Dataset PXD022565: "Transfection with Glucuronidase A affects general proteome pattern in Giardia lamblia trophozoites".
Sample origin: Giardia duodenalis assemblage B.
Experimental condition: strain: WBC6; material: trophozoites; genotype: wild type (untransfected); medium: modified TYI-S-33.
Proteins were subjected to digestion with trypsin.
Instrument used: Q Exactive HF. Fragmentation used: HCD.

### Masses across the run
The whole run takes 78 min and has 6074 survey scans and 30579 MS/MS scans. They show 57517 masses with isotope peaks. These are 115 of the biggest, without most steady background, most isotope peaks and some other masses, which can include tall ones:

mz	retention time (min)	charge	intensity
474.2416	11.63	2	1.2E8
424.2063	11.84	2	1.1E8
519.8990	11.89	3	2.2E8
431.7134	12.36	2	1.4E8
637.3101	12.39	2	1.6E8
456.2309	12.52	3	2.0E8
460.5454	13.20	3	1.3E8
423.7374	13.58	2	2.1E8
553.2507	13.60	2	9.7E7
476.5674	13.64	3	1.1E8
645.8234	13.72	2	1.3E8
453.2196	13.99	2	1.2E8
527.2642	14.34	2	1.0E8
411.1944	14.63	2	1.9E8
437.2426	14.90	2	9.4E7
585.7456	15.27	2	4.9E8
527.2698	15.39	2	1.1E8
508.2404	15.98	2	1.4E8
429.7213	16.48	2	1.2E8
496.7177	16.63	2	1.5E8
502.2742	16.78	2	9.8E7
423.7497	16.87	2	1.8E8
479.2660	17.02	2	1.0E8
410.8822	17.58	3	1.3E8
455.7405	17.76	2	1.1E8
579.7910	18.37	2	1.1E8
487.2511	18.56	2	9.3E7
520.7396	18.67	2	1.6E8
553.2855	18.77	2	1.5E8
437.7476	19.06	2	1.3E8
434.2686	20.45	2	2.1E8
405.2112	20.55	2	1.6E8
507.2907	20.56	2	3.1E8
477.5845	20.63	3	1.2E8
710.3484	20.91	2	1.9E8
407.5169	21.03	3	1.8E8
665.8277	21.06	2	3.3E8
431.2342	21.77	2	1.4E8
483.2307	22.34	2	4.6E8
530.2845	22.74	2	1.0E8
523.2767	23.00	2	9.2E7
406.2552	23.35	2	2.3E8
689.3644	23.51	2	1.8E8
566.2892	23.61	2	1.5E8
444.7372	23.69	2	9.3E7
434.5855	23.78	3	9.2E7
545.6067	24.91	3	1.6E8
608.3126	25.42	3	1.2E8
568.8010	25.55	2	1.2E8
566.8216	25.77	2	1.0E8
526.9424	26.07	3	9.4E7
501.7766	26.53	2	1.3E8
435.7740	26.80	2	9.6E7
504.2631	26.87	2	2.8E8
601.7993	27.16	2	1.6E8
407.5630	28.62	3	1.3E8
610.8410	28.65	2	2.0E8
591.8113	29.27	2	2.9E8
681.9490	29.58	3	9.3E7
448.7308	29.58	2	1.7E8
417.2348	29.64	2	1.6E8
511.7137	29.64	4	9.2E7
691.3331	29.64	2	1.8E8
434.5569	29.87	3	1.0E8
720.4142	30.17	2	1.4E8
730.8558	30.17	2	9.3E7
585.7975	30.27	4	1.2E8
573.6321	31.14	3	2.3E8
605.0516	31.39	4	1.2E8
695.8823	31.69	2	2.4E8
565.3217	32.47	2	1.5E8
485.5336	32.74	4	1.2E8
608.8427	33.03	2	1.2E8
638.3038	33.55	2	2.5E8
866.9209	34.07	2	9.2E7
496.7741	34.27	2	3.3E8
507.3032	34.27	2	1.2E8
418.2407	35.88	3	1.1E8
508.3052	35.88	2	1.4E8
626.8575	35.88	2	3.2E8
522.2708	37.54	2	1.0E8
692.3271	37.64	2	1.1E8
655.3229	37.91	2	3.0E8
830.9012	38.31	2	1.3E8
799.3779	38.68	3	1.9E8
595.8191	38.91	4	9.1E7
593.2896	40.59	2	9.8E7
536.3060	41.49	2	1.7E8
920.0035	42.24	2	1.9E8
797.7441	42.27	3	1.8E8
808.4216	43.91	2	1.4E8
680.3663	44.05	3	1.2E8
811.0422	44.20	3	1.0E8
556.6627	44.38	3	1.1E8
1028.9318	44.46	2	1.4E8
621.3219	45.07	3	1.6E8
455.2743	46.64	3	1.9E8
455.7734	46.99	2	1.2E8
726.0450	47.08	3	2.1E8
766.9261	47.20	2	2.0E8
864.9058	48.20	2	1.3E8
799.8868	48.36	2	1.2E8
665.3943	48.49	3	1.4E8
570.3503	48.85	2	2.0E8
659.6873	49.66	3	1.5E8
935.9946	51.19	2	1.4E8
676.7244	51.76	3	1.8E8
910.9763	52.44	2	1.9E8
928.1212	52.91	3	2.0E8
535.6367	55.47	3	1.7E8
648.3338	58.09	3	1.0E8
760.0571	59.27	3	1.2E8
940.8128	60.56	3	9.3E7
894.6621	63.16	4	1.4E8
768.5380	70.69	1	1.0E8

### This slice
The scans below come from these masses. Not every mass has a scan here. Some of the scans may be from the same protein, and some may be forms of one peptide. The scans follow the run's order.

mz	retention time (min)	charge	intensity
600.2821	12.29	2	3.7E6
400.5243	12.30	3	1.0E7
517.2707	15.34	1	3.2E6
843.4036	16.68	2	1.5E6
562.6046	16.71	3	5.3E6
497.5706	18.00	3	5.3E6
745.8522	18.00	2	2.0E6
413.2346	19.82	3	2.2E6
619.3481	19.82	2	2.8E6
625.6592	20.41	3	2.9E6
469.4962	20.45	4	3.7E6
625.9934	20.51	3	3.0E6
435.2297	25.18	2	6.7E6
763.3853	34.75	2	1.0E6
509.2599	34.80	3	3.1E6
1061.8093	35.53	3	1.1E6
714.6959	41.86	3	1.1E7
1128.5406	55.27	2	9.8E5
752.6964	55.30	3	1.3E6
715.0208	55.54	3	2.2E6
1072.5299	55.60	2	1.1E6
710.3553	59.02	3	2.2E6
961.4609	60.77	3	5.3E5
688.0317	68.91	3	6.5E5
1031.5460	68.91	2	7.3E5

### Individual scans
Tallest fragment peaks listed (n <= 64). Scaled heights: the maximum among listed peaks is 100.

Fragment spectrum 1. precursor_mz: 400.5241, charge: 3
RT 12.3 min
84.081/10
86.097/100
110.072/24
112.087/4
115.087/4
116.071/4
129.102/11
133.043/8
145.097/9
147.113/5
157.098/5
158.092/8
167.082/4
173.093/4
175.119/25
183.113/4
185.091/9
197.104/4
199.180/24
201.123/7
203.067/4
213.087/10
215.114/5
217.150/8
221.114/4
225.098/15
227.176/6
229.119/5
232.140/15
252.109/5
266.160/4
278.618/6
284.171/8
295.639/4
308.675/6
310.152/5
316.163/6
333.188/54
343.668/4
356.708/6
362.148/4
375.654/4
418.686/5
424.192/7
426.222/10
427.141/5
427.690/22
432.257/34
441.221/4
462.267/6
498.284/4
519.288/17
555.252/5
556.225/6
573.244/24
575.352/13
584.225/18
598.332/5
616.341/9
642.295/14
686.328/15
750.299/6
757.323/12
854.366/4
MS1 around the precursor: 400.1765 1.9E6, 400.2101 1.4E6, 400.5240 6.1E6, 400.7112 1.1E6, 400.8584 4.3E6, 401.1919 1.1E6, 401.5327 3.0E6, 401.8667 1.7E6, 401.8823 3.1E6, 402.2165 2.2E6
Plausible peptides: {"TAHNC(+57.02)PSVTGR": 0.99}
Peaks accounted for:
110.07  immonium H
112.09  immonium R-NH3
133.04  immonium C(cam)
145.10  a2
158.09  y1-NH3
173.09  b2
175.12  y1
215.11  y2-NH3
232.14  y2
308.68  y6^2
310.15  b3
316.16  y3-NH3
333.19  y3
375.65  b7-H2O^2
424.19  b4
432.26  y4
519.29  y5
584.23  b5
598.33  y6-H2O
616.34  y6
750.30  b7-H2O

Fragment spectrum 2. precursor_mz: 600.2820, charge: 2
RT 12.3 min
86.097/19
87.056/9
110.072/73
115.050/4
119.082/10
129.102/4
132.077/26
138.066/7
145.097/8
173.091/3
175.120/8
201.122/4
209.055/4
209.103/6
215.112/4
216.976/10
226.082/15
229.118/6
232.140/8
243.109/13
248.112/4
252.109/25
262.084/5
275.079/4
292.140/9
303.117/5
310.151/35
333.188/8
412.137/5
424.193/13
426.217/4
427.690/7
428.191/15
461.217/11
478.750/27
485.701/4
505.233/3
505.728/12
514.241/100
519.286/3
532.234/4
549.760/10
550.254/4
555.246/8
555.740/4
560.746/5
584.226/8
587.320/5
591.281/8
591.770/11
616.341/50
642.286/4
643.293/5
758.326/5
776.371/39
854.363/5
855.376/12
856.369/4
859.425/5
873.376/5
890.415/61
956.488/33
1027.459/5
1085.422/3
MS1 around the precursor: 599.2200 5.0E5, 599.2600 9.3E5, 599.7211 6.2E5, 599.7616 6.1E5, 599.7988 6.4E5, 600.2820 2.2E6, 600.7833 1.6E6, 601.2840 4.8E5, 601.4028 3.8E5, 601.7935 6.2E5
The same neutral mass as scan 1, in a different charge state and at about the same time. The peaks in common include scan 1's b3, b4, b5, y1, y2, y3, y5 and y6.
Plausible peptides: {"TAHNC(+57.02)PSVTGR": 0.99}
Peaks accounted for:
87.06  immonium N
110.07  immonium H
145.10  a2
173.09  b2
175.12  y1
201.12  internal-VT
209.10  internal-AH
215.11  y2-NH3
232.14  y2
252.11  internal-HN
275.08  internal-NC(+57.02)
292.14  b3-H2O
310.15  b3
333.19  y3
412.14  internal-HNC(+57.02)
424.19  b4
505.23  y9-H2O^2
505.73  y9-NH3^2
514.24  y9^2
519.29  y5
549.76  y10^2
584.23  b5
591.28  precursor-H2O^2
591.77  precursor-NH3^2
616.34  y6
776.37  y7
890.42  y8

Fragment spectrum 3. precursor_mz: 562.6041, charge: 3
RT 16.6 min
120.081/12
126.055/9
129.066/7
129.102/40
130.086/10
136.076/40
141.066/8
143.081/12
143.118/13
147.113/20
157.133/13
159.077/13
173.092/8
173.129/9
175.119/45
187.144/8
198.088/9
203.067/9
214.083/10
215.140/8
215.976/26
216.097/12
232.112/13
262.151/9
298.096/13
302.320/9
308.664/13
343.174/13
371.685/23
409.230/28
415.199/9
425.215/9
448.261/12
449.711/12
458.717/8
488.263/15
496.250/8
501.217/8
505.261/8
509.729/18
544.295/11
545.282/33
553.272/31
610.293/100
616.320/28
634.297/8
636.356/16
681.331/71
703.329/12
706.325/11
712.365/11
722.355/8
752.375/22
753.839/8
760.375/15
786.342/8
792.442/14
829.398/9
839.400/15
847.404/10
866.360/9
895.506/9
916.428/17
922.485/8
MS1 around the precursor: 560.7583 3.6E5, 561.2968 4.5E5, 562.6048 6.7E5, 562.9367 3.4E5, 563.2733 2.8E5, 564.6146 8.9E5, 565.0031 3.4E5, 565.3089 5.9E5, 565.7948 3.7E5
Plausible peptides: {"HGPPVGASGSSAAGGASYR": 0.99}
Peaks accounted for:
129.07  internal-GA
136.08  immonium Y
141.07  internal-AS-H2O
143.08  internal-AA
159.08  internal-AS
175.12  y1
198.09  internal-GAS-H2O
216.10  internal-GAS
308.66  b7^2
343.17  b8-H2O^2
371.69  b9-H2O^2
415.20  b10-H2O^2
425.22  y3
458.72  b11-H2O^2
488.26  b5
496.25  y4
545.28  b6
553.27  y5
610.29  y6
616.32  b7
681.33  y7
752.38  y8
760.38  b9
829.40  b10-H2O
839.40  y9
847.40  b10
916.43  b11-H2O

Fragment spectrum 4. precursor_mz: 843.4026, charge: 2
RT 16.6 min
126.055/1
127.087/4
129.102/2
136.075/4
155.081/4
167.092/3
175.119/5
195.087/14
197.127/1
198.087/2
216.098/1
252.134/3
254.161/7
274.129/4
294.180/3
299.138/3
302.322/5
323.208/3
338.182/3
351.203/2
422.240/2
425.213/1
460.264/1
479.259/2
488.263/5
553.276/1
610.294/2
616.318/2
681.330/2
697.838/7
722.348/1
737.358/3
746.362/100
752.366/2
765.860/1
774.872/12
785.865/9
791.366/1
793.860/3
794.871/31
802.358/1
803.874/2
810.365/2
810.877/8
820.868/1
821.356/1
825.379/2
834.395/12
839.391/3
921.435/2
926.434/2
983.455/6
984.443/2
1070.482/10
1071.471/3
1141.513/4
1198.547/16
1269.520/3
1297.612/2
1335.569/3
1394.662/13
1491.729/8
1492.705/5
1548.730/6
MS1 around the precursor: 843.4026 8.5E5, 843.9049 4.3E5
Same neutral mass as scan 3, in a different charge state and at about the same time. Recurring here: scan 3's b7, y1, y3, y5, y6, y7, y8 and y9.
Plausible peptides: {"HGPPVGASGSSAAGGASYR": 0.99}
Peaks accounted for:
127.09  internal-GP-CO
136.08  immonium Y
155.08  internal-GP
167.09  a2
175.12  y1
195.09  b2
197.13  internal-PV
198.09  internal-GAS-H2O
216.10  internal-GAS
252.13  internal-GPP
274.13  b3-H2O
294.18  internal-PPV
338.18  y2
351.20  internal-GPPV
422.24  internal-PPVGA
425.21  y3
460.26  a5
488.26  b5
553.28  y5
610.29  y6
616.32  b7
681.33  y7
697.84  y16^2
737.36  y17-H2O^2
746.36  y17^2
752.37  y8
765.86  y18-H2O^2
774.87  y18^2
834.40  precursor-H2O^2
839.39  y9
926.43  y10
983.46  y11
1070.48  y12
1141.51  y13
1198.55  y14
1297.61  y15
1394.66  y16
1491.73  y17
1548.73  y18

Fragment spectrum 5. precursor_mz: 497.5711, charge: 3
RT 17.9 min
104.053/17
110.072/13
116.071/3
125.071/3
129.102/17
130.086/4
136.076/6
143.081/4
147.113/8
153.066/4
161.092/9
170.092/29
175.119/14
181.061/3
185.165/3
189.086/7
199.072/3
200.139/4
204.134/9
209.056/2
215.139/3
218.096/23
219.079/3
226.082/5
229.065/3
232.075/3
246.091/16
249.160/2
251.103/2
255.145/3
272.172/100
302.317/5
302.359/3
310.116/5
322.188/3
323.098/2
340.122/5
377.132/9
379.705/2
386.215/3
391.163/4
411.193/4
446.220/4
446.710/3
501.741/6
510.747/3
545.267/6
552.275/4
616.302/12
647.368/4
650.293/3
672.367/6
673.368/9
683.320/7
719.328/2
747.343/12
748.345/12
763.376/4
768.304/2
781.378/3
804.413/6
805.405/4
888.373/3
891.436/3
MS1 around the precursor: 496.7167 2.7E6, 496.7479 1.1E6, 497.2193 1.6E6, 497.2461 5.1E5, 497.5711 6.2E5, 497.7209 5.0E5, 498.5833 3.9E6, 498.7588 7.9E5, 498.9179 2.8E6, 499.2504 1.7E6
Plausible peptides: {"ENNLEDESLKDGK": 0.65, "ENNLEDESIKDGK": 0.25}
Peaks accounted for, taking the likeliest candidate:
129.10  y1-H2O
130.09  y1-NH3
147.11  y1
204.13  y2
226.08  b2-H2O
340.12  b3-H2O
379.71  y7-H2O^2
446.22  y8^2
501.74  y9-H2O^2
510.75  y9^2
647.37  y6
891.44  y8
Looks chimeric with: NMMAASDPR, 2+, precursor 496.72. Ions: y1 175.12, b2 246.09, y2 272.17, b3 377.13, y5 545.27, y6 616.30, y7 747.34

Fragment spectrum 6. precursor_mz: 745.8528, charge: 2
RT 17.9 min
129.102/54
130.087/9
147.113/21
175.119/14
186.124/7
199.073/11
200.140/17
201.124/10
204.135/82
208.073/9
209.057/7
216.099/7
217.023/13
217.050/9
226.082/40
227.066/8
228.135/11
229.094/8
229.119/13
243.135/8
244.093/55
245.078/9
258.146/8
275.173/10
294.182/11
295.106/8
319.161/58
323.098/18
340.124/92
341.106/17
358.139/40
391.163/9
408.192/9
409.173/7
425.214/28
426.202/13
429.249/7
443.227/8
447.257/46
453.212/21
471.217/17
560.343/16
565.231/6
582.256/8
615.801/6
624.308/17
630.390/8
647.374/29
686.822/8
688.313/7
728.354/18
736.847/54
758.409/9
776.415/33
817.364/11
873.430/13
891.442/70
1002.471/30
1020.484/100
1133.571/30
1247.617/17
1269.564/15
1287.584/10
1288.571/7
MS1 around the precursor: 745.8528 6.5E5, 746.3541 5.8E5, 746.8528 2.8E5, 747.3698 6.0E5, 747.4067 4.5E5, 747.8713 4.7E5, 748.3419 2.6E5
Plausible peptides: {"ENNLEDESLKDGK": 0.70, "ENNLEDESIKDGK": 0.30}
Peaks accounted for, taking the likeliest candidate:
129.10  y1-H2O
130.09  y1-NH3
147.11  y1
186.12  y2-H2O
200.14  internal-NL-CO
201.12  internal-SL
204.14  y2
216.10  a2
226.08  b2-H2O
227.07  b2-NH3
228.14  internal-NL
229.09  internal-NN
243.14  internal-LE
244.09  b2
245.08  internal-ED
319.16  y3
340.12  b3-H2O
341.11  b3-NH3
358.14  b3
429.25  y4-H2O
443.23  a4
447.26  y4
453.21  b4-H2O
471.22  b4
560.34  y5
582.26  b5-H2O
615.80  y11-NH3^2
624.31  y11^2
647.37  y6
736.85  precursor-H2O^2
758.41  y7-H2O
776.42  y7
873.43  y8-H2O
891.44  y8
1002.47  y9-H2O
1020.48  y9
1133.57  y10
1247.62  y11
1269.56  b11-H2O

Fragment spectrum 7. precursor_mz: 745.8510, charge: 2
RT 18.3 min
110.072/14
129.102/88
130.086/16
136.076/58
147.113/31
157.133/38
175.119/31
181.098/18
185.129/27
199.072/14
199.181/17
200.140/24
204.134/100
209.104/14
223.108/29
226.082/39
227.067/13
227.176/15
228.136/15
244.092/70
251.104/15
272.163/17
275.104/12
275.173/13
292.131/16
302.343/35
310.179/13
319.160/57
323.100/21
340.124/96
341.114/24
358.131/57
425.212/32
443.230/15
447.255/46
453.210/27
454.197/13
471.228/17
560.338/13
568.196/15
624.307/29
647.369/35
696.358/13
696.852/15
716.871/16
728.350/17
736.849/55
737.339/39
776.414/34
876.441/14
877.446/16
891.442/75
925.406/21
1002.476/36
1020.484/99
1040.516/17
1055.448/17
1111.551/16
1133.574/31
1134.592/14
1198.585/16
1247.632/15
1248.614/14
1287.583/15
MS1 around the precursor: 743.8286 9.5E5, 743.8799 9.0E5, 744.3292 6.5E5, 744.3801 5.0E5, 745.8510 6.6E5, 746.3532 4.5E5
Plausible peptides: {"ENNLEDESLKDGK": 0.70, "ENNLEDESIKDGK": 0.30}
Peaks accounted for, taking the likeliest candidate:
129.10  y1-H2O
130.09  y1-NH3
147.11  y1
200.14  internal-NL-CO
204.13  y2
226.08  b2-H2O
227.07  b2-NH3
228.14  internal-NL
244.09  b2
319.16  y3
340.12  b3-H2O
341.11  b3-NH3
358.13  b3
447.26  y4
453.21  b4-H2O
454.20  b4-NH3
560.34  y5
624.31  y11^2
647.37  y6
736.85  precursor-H2O^2
737.34  precursor-NH3^2
776.41  y7
891.44  y8
1002.48  y9-H2O
1020.48  y9
1133.57  y10
1287.58  b11

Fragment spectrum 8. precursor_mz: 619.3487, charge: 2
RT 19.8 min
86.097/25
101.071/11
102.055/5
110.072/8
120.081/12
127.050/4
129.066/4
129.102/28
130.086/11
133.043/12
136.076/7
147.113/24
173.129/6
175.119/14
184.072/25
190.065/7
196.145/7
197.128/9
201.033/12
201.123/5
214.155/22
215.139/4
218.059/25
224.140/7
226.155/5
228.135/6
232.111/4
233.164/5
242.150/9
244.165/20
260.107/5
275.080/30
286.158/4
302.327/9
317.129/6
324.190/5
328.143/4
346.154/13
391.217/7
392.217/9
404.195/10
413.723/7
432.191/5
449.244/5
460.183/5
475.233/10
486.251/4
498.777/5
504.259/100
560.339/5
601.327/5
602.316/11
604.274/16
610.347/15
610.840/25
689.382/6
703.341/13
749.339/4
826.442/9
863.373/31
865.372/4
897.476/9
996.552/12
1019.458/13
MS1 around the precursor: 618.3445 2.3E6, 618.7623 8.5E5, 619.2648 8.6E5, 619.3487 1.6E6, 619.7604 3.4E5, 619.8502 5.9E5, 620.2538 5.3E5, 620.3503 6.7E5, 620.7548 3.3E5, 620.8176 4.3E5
Plausible peptides: {"QIVAHEINSVK": 0.99}
Peaks accounted for:
86.10  immonium L/I
101.07  a1
102.06  immonium E
110.07  immonium H
129.10  y1-H2O
130.09  y1-NH3
147.11  y1
214.16  a2
224.14  b2-H2O
242.15  b2
324.19  b3-NH3
413.72  y7^2
449.24  y8^2
498.78  y9^2
560.34  y5
610.35  precursor-H2O^2
610.84  precursor-NH3^2
689.38  y6
826.44  y7
897.48  y8
996.55  y9
Looks chimeric with: GC(+57.02)GVC(+57.02)VEAC(+57.02)PK, 2+, precursor 618.76. Ions: b2 218.06, y2 244.17, b3 275.08, y3 404.20, y4 475.23, y5 604.27, y6 703.34, y7 863.37, y9 1019.46

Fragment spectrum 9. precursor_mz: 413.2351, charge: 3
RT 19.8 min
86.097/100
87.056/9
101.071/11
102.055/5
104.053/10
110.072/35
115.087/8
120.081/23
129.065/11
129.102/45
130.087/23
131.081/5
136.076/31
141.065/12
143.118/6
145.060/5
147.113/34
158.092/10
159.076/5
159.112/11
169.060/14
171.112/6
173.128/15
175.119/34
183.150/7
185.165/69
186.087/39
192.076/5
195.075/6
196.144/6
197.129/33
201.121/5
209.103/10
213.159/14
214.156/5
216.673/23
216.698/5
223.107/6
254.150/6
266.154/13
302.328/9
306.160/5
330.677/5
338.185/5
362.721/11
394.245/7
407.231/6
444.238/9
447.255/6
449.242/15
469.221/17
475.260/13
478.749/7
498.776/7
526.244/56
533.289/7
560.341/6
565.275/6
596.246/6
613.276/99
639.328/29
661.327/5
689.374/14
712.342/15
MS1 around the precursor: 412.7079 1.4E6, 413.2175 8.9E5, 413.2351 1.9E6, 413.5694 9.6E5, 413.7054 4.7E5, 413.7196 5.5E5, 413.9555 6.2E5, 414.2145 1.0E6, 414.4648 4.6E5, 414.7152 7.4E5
Same neutral mass as scan 8, in a different charge state and at about the same time. Recurring here: that scan's y1, y5, y8^2 and y9^2.
Plausible peptides: {"QIVAHEINSVK": 0.99}
Peaks accounted for:
86.10  immonium L/I
87.06  immonium N
101.07  a1
102.06  immonium E
110.07  immonium H
129.10  y1-H2O
130.09  y1-NH3
147.11  y1
214.16  a2
266.15  b5-H2O^2
330.68  b6-H2O^2
394.25  b4-H2O
407.23  precursor-H2O^3
444.24  b8-H2O^2
447.26  y4
449.24  y8^2
498.78  y9^2
560.34  y5
661.33  b6-NH3

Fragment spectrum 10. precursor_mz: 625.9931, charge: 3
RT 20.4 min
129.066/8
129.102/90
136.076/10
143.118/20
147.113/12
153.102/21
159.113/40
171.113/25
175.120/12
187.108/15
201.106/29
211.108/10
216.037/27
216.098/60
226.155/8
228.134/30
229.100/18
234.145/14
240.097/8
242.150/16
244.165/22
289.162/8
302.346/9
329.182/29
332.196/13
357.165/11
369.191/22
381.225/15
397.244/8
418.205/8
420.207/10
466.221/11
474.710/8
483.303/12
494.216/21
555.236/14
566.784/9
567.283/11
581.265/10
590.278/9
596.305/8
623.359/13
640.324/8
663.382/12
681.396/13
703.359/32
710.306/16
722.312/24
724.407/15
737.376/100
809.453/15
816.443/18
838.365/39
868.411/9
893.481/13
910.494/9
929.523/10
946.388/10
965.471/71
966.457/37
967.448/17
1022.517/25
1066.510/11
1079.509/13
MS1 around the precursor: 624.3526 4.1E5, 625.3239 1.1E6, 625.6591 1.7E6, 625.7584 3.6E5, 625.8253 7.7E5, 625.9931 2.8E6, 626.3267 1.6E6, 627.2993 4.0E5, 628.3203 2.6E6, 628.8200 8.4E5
Plausible peptides: {"SVKPAPTQTPMPMQHPK at M+1": 0.99}
Peaks accounted for:
129.10  y1-H2O
147.11  y1
159.11  a2
187.11  b2
226.16  y2-H2O
242.15  b5^2
244.17  y2
332.20  b7-H2O^2
369.19  y6^2
381.23  y3
494.22  internal-PMQH
596.31  internal-PAPTQT
640.32  y5
663.38  b7-H2O
681.40  b7
722.31  internal-PMPMQH
737.38  y6
809.45  b8
868.41  y7
893.48  b9-NH3
910.49  b9
965.47  y8
1066.51  y9

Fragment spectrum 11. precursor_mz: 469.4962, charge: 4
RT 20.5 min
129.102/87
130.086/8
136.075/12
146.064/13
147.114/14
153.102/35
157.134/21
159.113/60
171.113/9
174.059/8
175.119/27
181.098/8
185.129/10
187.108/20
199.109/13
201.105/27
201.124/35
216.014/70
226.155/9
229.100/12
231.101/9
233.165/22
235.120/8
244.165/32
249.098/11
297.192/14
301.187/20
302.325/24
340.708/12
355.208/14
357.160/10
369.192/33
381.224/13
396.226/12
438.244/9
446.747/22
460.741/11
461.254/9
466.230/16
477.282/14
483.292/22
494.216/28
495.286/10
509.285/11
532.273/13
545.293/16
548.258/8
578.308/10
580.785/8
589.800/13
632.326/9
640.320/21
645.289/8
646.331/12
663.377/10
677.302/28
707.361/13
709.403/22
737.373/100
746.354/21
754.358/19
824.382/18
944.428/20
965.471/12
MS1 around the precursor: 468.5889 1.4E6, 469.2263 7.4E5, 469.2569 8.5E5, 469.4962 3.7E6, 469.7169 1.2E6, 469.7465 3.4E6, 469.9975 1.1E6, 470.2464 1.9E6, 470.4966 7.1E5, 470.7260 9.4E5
Plausible peptides: {"SVKPAPTQTPMPMQHPK": 0.99}
Peaks accounted for:
129.10  y1-H2O
130.09  y1-NH3
147.11  y1
159.11  a2
187.11  b2
226.16  y2-H2O
244.17  y2
297.19  b3-H2O
357.16  internal-PMQ
369.19  y6^2
381.22  y3
396.23  b8-H2O^2
446.75  b9-H2O^2
483.29  b5
494.22  internal-PMQH
509.29  y4
640.32  y5
663.38  b7-H2O
737.37  y6
965.47  y8

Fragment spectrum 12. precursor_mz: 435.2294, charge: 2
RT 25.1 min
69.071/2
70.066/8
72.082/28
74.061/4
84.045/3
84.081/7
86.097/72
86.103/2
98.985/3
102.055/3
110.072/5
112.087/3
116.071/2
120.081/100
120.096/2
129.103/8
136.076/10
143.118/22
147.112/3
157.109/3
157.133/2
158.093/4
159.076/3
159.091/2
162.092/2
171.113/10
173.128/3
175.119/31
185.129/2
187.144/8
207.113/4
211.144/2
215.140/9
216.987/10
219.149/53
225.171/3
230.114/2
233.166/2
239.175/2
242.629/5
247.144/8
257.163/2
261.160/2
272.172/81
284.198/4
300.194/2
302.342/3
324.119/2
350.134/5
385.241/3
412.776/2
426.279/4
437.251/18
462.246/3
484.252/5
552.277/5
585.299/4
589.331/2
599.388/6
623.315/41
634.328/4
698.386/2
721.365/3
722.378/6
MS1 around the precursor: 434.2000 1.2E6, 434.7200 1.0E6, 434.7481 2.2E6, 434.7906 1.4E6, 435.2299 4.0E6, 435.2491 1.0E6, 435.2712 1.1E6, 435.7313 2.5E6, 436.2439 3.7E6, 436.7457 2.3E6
Plausible peptides: {"FVADYVR": 0.99}
Peaks accounted for:
72.08  immonium V
112.09  immonium R-NH3
120.08  immonium F
136.08  immonium Y
143.12  internal-VA-CO
157.11  y1-H2O
158.09  y1-NH3
171.11  internal-VA
175.12  y1
219.15  a2
247.14  b2
257.16  y2-NH3
350.13  internal-ADY
437.25  y3
552.28  y4
623.32  y5
722.38  y6

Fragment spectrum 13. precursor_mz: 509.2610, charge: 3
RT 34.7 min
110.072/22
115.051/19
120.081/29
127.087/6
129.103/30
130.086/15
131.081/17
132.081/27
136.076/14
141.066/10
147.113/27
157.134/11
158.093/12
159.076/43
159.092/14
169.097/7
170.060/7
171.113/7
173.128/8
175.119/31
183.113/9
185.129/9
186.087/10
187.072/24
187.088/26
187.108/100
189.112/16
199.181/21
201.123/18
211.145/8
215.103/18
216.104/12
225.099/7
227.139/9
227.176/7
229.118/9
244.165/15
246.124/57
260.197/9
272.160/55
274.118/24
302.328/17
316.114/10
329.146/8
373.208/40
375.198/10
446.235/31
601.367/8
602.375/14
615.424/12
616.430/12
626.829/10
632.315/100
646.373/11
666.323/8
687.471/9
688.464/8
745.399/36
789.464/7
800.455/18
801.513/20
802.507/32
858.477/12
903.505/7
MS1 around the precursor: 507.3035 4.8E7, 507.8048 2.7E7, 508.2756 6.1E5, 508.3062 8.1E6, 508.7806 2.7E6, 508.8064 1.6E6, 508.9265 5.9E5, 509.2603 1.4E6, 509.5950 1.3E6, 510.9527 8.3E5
Plausible peptides: {"SWLDSHGGVLTPEK": 0.90}
Peaks accounted for:
110.07  immonium H
129.10  y1-H2O
130.09  y1-NH3
147.11  y1
159.09  immonium W
187.11  y3^2
229.12  y4-NH3^2
246.12  a2
274.12  b2
373.21  y3
626.83  y12^2
800.46  y8

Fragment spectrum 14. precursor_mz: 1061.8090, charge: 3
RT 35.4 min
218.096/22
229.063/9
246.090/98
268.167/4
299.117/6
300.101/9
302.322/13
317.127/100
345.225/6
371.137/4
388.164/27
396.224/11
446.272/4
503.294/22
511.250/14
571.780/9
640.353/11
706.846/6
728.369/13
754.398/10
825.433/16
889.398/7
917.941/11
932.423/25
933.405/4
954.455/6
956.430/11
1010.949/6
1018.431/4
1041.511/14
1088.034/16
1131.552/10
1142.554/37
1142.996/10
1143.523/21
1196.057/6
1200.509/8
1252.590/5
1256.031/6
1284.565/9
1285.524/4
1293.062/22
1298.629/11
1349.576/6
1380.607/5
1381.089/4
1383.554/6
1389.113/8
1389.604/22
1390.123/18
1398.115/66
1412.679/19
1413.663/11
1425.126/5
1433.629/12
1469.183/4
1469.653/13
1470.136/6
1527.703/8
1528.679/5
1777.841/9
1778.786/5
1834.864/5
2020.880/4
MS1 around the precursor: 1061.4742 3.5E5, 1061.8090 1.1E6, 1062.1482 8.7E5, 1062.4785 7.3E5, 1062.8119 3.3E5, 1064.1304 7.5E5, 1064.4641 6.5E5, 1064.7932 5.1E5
Plausible peptides: {"NMAAPLGQDYTNESYDNGVTSEANHGTGLR at M+1": 0.99}
Peaks accounted for:
218.10  a2
229.06  b2-NH3
246.09  b2
268.17  internal-PLG
299.12  b3-H2O
300.10  b3-NH3
317.13  b3
345.23  y3
371.14  b4-NH3
388.16  b4
396.22  internal-PLGQ
446.27  y4
503.29  y5
511.25  internal-PLGQD
571.78  y11^2
640.35  y6
706.85  y14^2
754.40  y7
825.43  y8
889.40  y17^2
1010.95  y19^2
1041.51  y10
1142.55  y11
1143.00  y21^2
1200.51  y22^2
1256.03  y23-NH3^2
1284.57  y24-NH3^2
1293.06  y24^2
1298.63  y13
1349.58  y25^2
1389.11  y26-H2O^2
1389.60  y26-NH3^2
1398.12  y26^2
1412.68  y14
1425.13  y27-NH3^2
1433.63  y27^2
1469.18  y28^2
1527.70  y15
1777.84  y17
2020.88  y19

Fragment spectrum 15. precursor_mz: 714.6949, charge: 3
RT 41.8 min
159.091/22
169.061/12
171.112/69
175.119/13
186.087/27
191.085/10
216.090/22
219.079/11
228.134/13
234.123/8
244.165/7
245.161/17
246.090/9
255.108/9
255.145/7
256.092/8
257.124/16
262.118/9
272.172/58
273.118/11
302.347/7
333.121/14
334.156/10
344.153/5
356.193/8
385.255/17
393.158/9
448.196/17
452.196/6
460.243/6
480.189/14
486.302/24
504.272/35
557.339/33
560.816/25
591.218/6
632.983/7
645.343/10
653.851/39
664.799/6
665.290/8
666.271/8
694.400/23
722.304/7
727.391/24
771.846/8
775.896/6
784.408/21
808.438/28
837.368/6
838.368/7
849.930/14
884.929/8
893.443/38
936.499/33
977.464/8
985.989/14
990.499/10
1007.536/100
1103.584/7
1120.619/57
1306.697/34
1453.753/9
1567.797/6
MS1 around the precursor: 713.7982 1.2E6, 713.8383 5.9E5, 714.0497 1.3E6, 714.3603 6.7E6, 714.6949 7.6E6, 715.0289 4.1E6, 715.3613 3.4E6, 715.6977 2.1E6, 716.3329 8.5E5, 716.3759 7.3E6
Plausible peptides: {"VAGQSMNFWIAQNHATLPR at M+1": 0.99}
Peaks accounted for:
159.09  immonium W
171.11  b2
175.12  y1
186.09  internal-GQ
191.09  internal-SM-CO
219.08  internal-SM
228.13  b3
234.12  internal-NF-CO
246.09  internal-MN
255.11  internal-GQS-H2O
255.15  y2-NH3
257.12  internal-AGQ
262.12  internal-NF
272.17  y2
273.12  internal-GQS
333.12  internal-SMN
334.16  internal-FW
356.19  b4
385.26  y3
393.16  internal-MNF
448.20  internal-NFW
460.24  y8-NH3^2
480.19  internal-SMNF
486.30  y4
504.27  y9^2
557.34  y5
560.82  y10^2
645.34  y11-NH3^2
653.85  y11^2
694.40  y6
727.39  y12^2
775.90  y13-NH3^2
784.41  y13^2
808.44  y7
849.93  y14^2
884.93  y15-NH3^2
893.44  y15^2
936.50  y8
977.46  y17-NH3^2
985.99  y17^2
990.50  y9-NH3
1007.54  y9
1103.58  y10-NH3
1120.62  y10
1306.70  y11
1453.75  y12
1567.80  y13

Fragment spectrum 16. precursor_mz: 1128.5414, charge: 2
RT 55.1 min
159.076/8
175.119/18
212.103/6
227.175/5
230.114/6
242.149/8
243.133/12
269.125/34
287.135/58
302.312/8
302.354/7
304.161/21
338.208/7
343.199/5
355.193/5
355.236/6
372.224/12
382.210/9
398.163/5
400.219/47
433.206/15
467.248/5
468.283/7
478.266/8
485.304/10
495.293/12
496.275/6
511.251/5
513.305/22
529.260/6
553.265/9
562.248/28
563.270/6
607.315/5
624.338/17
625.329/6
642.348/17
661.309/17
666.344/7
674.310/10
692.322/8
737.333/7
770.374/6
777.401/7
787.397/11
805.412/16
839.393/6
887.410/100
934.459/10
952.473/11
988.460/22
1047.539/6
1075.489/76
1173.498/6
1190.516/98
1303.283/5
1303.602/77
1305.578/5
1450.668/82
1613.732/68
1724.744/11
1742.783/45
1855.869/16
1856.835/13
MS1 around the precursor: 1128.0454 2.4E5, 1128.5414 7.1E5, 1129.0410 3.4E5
Plausible peptides: {"GTQLLEYFIDSTPEVEEER at M+1": 0.99}
Peaks accounted for:
159.08  b2
175.12  y1
212.10  internal-TQ-H2O
227.18  internal-LL
230.11  internal-TQ
242.15  internal-QL
243.13  internal-LE
269.13  b3-H2O
287.14  b3
304.16  y2
343.20  internal-TQL
355.24  internal-QLL
372.22  a4
382.21  b4-H2O
400.22  b4
433.21  y3
485.30  a5
495.29  b5-H2O
496.28  b5-NH3
513.31  b5
553.27  internal-LEYF
562.25  y4
624.34  b6-H2O
642.35  b6
661.31  y5
787.40  b7-H2O
805.41  b7
887.41  y7
934.46  b8-H2O
952.47  b8
988.46  y8
1047.54  b9-H2O
1075.49  y9
1173.50  y10-NH3
1190.52  y10
1303.60  y11
1450.67  y12
1613.73  y13
1724.74  y14-H2O
1742.78  y14
1855.87  y15

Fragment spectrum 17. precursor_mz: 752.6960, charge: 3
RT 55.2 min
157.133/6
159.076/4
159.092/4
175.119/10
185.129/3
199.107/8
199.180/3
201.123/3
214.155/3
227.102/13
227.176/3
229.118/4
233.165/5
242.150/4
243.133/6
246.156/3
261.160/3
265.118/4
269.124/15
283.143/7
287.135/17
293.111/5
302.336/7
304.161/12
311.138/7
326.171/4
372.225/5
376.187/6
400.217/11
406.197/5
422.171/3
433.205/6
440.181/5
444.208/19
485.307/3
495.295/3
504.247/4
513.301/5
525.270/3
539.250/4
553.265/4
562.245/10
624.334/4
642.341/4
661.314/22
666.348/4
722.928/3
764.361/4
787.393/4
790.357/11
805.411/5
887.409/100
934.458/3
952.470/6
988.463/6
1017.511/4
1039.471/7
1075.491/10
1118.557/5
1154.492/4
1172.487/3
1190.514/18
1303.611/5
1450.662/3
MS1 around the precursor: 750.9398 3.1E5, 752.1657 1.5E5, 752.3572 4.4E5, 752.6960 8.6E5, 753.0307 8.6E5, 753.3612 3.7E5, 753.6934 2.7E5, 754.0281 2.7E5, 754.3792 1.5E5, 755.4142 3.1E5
Plausible peptides: {"GTQLLEYFIDSTPEVEEER at M+1": 0.99}
Peaks accounted for:
159.08  b2
175.12  y1
199.11  internal-TP
199.18  internal-LL-CO
201.12  internal-ID-CO
214.16  internal-QL-CO
227.10  internal-PE
227.18  internal-LL
229.12  internal-ID
233.17  internal-FI-CO
242.15  internal-QL
243.13  internal-LE
261.16  internal-FI
265.12  internal-EY-CO
269.12  b3-H2O
283.14  internal-YF-CO
287.14  b3
293.11  internal-EY
304.16  y2
311.14  internal-YF
326.17  internal-PEV
372.23  a4
376.19  internal-FID
400.22  b4
406.20  internal-LEY
422.17  internal-EYF-H2O
433.21  y3
440.18  internal-EYF
444.21  y7^2
485.31  a5
495.30  b5-H2O
513.30  b5
539.25  internal-YFID
553.27  internal-LEYF
562.25  y4
624.33  b6-H2O
642.34  b6
661.31  y5
787.39  b7-H2O
790.36  y6
805.41  b7
887.41  y7
934.46  b8-H2O
952.47  b8
988.46  y8
1075.49  y9
1190.51  y10
1303.61  y11
1450.66  y12

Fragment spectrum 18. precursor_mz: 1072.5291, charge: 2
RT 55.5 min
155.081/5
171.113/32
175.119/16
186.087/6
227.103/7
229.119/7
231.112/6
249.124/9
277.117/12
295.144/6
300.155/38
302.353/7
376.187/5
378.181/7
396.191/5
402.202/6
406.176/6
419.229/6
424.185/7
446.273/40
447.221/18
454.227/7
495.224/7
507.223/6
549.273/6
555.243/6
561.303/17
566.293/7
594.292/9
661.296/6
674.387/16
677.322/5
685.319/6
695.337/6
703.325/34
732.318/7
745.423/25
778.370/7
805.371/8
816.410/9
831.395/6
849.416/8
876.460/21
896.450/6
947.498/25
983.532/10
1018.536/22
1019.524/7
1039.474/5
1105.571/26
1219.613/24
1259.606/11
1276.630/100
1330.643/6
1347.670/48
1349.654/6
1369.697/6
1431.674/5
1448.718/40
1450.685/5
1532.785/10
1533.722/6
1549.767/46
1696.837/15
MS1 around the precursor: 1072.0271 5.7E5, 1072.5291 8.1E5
Plausible peptides: {"AVEFFTTAGNSAAMALDSALR at M+1": 0.99}
Peaks accounted for:
171.11  b2
175.12  y1
229.12  internal-VE
231.11  internal-FT-H2O
249.12  internal-FT
277.12  internal-EF
295.14  internal-FF
300.16  b3
376.19  internal-VEF
378.18  internal-FFT-H2O
396.19  internal-FFT
406.18  internal-EFF-H2O
419.23  a4
424.19  internal-EFF
446.27  y4
447.22  b4
561.30  y5
594.29  b5
674.39  y6
695.34  b6
745.42  y7
778.37  b7-H2O
849.42  b8-H2O
876.46  y8
947.50  y9
1018.54  y10
1105.57  y11
1219.61  y12
1259.61  y13-NH3
1276.63  y13
1330.64  y14-NH3
1347.67  y14
1448.72  y15
1549.77  y16
1696.84  y17

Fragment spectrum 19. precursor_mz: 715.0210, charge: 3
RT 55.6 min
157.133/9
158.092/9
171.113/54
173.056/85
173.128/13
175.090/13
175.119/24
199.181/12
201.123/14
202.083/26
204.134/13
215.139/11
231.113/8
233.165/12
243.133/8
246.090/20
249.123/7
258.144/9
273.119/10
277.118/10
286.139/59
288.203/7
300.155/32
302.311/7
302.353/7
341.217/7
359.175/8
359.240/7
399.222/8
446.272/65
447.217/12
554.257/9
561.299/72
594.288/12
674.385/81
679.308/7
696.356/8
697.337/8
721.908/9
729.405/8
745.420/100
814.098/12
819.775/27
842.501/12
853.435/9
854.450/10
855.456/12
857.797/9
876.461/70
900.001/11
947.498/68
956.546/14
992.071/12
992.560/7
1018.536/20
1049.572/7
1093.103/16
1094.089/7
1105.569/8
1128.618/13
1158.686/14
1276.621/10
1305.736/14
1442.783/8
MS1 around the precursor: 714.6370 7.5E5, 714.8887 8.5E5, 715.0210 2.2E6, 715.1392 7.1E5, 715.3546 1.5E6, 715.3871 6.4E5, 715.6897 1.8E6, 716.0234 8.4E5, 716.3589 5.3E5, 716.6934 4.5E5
Plausible peptides: {"AVEFFTTAGNSAAMALDSALR": 0.99}
Peaks accounted for:
158.09  y1-NH3
171.11  b2
175.12  y1
202.08  internal-NS
231.11  internal-FT-H2O
249.12  internal-FT
273.12  internal-NSA
277.12  internal-EF
288.20  y2
300.16  b3
359.24  y3
446.27  y4
561.30  y5
594.29  b5
674.39  y6
745.42  y7
876.46  y8
947.50  y9
1018.54  y10
1105.57  y11
1276.62  y13

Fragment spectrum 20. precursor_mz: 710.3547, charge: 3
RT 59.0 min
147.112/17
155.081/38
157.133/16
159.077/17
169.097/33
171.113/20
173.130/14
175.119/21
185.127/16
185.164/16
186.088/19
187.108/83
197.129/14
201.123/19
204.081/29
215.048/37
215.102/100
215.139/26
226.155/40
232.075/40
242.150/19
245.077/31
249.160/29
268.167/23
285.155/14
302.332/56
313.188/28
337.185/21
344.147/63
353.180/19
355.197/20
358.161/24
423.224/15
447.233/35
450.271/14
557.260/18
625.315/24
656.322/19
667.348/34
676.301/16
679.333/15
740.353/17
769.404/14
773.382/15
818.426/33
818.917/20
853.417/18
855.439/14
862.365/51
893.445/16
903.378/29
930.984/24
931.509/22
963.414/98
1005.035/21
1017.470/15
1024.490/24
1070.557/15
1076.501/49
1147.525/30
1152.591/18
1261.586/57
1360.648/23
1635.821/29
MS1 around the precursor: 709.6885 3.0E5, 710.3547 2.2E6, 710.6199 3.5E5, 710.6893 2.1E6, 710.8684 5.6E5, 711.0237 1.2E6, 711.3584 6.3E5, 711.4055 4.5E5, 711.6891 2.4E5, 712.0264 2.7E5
Plausible peptides: {"VDELQALVNALTGENDHYK": 0.99}
Peaks accounted for:
147.11  y1
187.11  a2
215.10  b2
285.16  internal-VNA
313.19  internal-LQA
344.15  b3
358.16  internal-DEL
447.23  y3
656.32  b6
676.30  y5
769.40  b7
862.37  y7
893.45  y16^2
963.41  y8
1076.50  y9
1147.53  y10
1261.59  y11
1360.65  y12

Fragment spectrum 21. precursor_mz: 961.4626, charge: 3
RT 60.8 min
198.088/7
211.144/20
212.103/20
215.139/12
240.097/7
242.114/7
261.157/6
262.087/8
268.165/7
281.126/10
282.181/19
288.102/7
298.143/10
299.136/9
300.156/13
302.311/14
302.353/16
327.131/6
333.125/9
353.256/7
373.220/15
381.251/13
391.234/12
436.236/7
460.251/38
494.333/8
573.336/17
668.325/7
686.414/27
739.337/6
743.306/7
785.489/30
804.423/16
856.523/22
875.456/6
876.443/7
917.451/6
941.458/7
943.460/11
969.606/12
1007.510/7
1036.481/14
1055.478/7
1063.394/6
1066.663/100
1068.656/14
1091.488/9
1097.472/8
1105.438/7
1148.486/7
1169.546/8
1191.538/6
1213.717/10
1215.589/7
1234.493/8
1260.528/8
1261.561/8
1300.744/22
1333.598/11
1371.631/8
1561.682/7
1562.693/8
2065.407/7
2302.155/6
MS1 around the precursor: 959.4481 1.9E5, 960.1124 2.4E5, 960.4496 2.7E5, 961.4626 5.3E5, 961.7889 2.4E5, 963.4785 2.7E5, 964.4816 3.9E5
Plausible peptides: {"DAISDDDKNMEQSMSFPLAVILSPTR at M+2": 0.90, "DAISDDDKNMEQ(+0.98)SMSFPLAVILSPTR at M+1": 0.05}
Peaks accounted for, taking the likeliest candidate:
211.14  internal-PL
282.18  internal-PLA
300.16  b3
373.22  y3
381.25  internal-PLAV
460.25  y4
494.33  internal-PLAVI
573.34  y5
686.41  y6
785.49  y7
856.52  y8
969.61  y9
1066.66  y10
1105.44  b10
1213.72  y11
1234.49  b11
1300.74  y12

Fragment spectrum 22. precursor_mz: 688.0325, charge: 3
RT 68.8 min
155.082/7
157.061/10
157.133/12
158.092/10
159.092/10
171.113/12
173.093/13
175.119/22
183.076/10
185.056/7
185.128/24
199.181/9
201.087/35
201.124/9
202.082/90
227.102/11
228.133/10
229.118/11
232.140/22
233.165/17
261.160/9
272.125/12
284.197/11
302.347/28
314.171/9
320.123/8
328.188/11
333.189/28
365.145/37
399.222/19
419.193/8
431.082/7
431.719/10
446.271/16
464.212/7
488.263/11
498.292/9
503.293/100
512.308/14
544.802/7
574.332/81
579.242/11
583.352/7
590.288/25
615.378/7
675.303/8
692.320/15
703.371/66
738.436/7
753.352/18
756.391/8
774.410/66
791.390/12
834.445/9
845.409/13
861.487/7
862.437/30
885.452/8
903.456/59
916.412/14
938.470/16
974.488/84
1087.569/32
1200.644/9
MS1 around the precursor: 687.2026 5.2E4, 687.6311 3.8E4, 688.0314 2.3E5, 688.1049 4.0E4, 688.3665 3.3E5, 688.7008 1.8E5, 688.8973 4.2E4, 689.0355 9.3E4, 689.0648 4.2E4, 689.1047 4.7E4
Plausible peptides: {"SNYVDIVAILAEAEAGLTGR": 0.99}
Peaks accounted for:
157.13  internal-AI-CO
158.09  y1-NH3
171.11  internal-VA
173.09  internal-AE-CO
175.12  y1
183.08  internal-AE-H2O
185.06  b2-NH3
185.13  internal-AI
201.09  internal-AE
201.12  internal-DI-CO
202.08  b2
229.12  internal-DI
232.14  y2
272.13  internal-AEA
284.20  internal-IVA
314.17  internal-LAE
328.19  internal-VDI
333.19  y3
365.15  b3
399.22  internal-DIVA
446.27  y4
464.21  b4
503.29  y5
574.33  y6
579.24  b5
675.30  b6-NH3
692.32  b6
703.37  y7
756.39  y8-H2O
774.41  y8
791.39  b7
845.41  b8-NH3
862.44  b8
885.45  y9-H2O
903.46  y9
974.49  y10
1087.57  y11
1200.64  y12

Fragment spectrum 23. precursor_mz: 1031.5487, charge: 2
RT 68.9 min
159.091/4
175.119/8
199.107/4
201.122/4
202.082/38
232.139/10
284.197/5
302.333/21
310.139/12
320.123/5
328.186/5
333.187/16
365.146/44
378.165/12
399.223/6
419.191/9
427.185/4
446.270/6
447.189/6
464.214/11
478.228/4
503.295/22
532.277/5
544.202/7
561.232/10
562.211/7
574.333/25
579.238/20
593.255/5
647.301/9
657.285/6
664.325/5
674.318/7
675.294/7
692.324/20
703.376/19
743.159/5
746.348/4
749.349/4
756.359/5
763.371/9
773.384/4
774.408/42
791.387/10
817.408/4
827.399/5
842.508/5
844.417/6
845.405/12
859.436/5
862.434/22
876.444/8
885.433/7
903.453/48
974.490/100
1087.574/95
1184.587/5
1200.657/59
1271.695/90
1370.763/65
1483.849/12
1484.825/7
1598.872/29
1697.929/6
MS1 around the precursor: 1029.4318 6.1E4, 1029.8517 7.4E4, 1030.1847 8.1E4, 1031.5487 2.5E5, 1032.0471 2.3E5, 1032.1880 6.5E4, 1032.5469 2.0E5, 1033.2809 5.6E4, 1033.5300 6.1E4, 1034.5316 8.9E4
Same neutral mass as scan 22, in a different charge state and at about the same time. Shared peaks include that scan's y5, y6, y7, y8, y9, y10, y11 and y12.
Plausible peptides: {"SNYVDIVAILAEAEAGLTGR": 0.99}
Peaks accounted for:
175.12  y1
202.08  b2
232.14  y2
284.20  internal-IVA
328.19  internal-VDI
333.19  y3
365.15  b3
378.17  internal-YVD
399.22  internal-DIVA
446.27  y4
447.19  b4-NH3
464.21  b4
503.30  y5
561.23  b5-H2O
562.21  b5-NH3
574.33  y6
579.24  b5
664.33  a6
674.32  b6-H2O
675.29  b6-NH3
692.32  b6
703.38  y7
773.38  b7-H2O
774.41  y8
791.39  b7
844.42  b8-H2O
845.41  b8-NH3
862.43  b8
885.43  y9-H2O
903.45  y9
974.49  y10
1087.57  y11
1200.66  y12
1271.70  y13
1370.76  y14
1483.85  y15
1598.87  y16
1697.93  y17

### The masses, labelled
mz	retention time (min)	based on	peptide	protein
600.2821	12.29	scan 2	TAHNC(+57.02)PSVTGR	Glutamate synthase [nadph] small chain (A0A132NT26)
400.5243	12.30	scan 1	TAHNC(+57.02)PSVTGR	Glutamate synthase [nadph] small chain (A0A132NT26)
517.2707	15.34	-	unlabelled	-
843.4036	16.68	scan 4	HGPPVGASGSSAAGGASYR	-
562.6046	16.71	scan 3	HGPPVGASGSSAAGGASYR	-
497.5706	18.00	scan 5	ENNLEDESLKDGK (I or L uncertain)	Glutamate synthase [nadph] small chain (A0A132NT26)
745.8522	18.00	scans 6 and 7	ENNLEDESLKDGK (I or L uncertain)	Glutamate synthase [nadph] small chain (A0A132NT26)
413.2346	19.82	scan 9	QIVAHEINSVK	Glutamate synthase [nadph] small chain (A0A132NT26)
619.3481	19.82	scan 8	QIVAHEINSVK	Glutamate synthase [nadph] small chain (A0A132NT26)
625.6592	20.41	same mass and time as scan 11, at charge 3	SVKPAPTQTPMPMQHPK	Glutamate synthase [nadph] small chain (A0A132NT26)
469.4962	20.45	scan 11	SVKPAPTQTPMPMQHPK	Glutamate synthase [nadph] small chain (A0A132NT26)
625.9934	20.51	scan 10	SVKPAPTQTPMPMQHPK at M+1	Glutamate synthase [nadph] small chain (A0A132NT26)
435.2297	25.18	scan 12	FVADYVR	Glutamate synthase [nadph] small chain (A0A132NT26)
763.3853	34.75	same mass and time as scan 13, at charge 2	SWLDSHGGVLTPEK	-
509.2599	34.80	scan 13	SWLDSHGGVLTPEK	-
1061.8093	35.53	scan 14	NMAAPLGQDYTNESYDNGVTSEANHGTGLR at M+1	-
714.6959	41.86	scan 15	VAGQSMNFWIAQNHATLPR at M+1	Glutamate synthase [nadph] small chain (A0A132NT26)
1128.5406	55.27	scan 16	GTQLLEYFIDSTPEVEEER at M+1	-
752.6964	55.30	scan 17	GTQLLEYFIDSTPEVEEER at M+1	-
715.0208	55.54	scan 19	AVEFFTTAGNSAAMALDSALR	-
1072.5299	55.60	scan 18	AVEFFTTAGNSAAMALDSALR at M+1	-
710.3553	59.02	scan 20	VDELQALVNALTGENDHYK	-
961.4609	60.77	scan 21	DAISDDDKNMEQSMSFPLAVILSPTR at M+2	-
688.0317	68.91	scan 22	SNYVDIVAILAEAEAGLTGR	-
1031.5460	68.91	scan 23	SNYVDIVAILAEAEAGLTGR	-

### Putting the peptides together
- Scans 1, 2, 5, 6, 7, 8, 9, 10, 11, 12 and 15: 6 peptides of Glutamate synthase [nadph] small chain (QR46_2751, A0A132NT26). These scans cover residues 383-399, 463-473, 508-527, 587-597 and 843-861 of its 915 residues.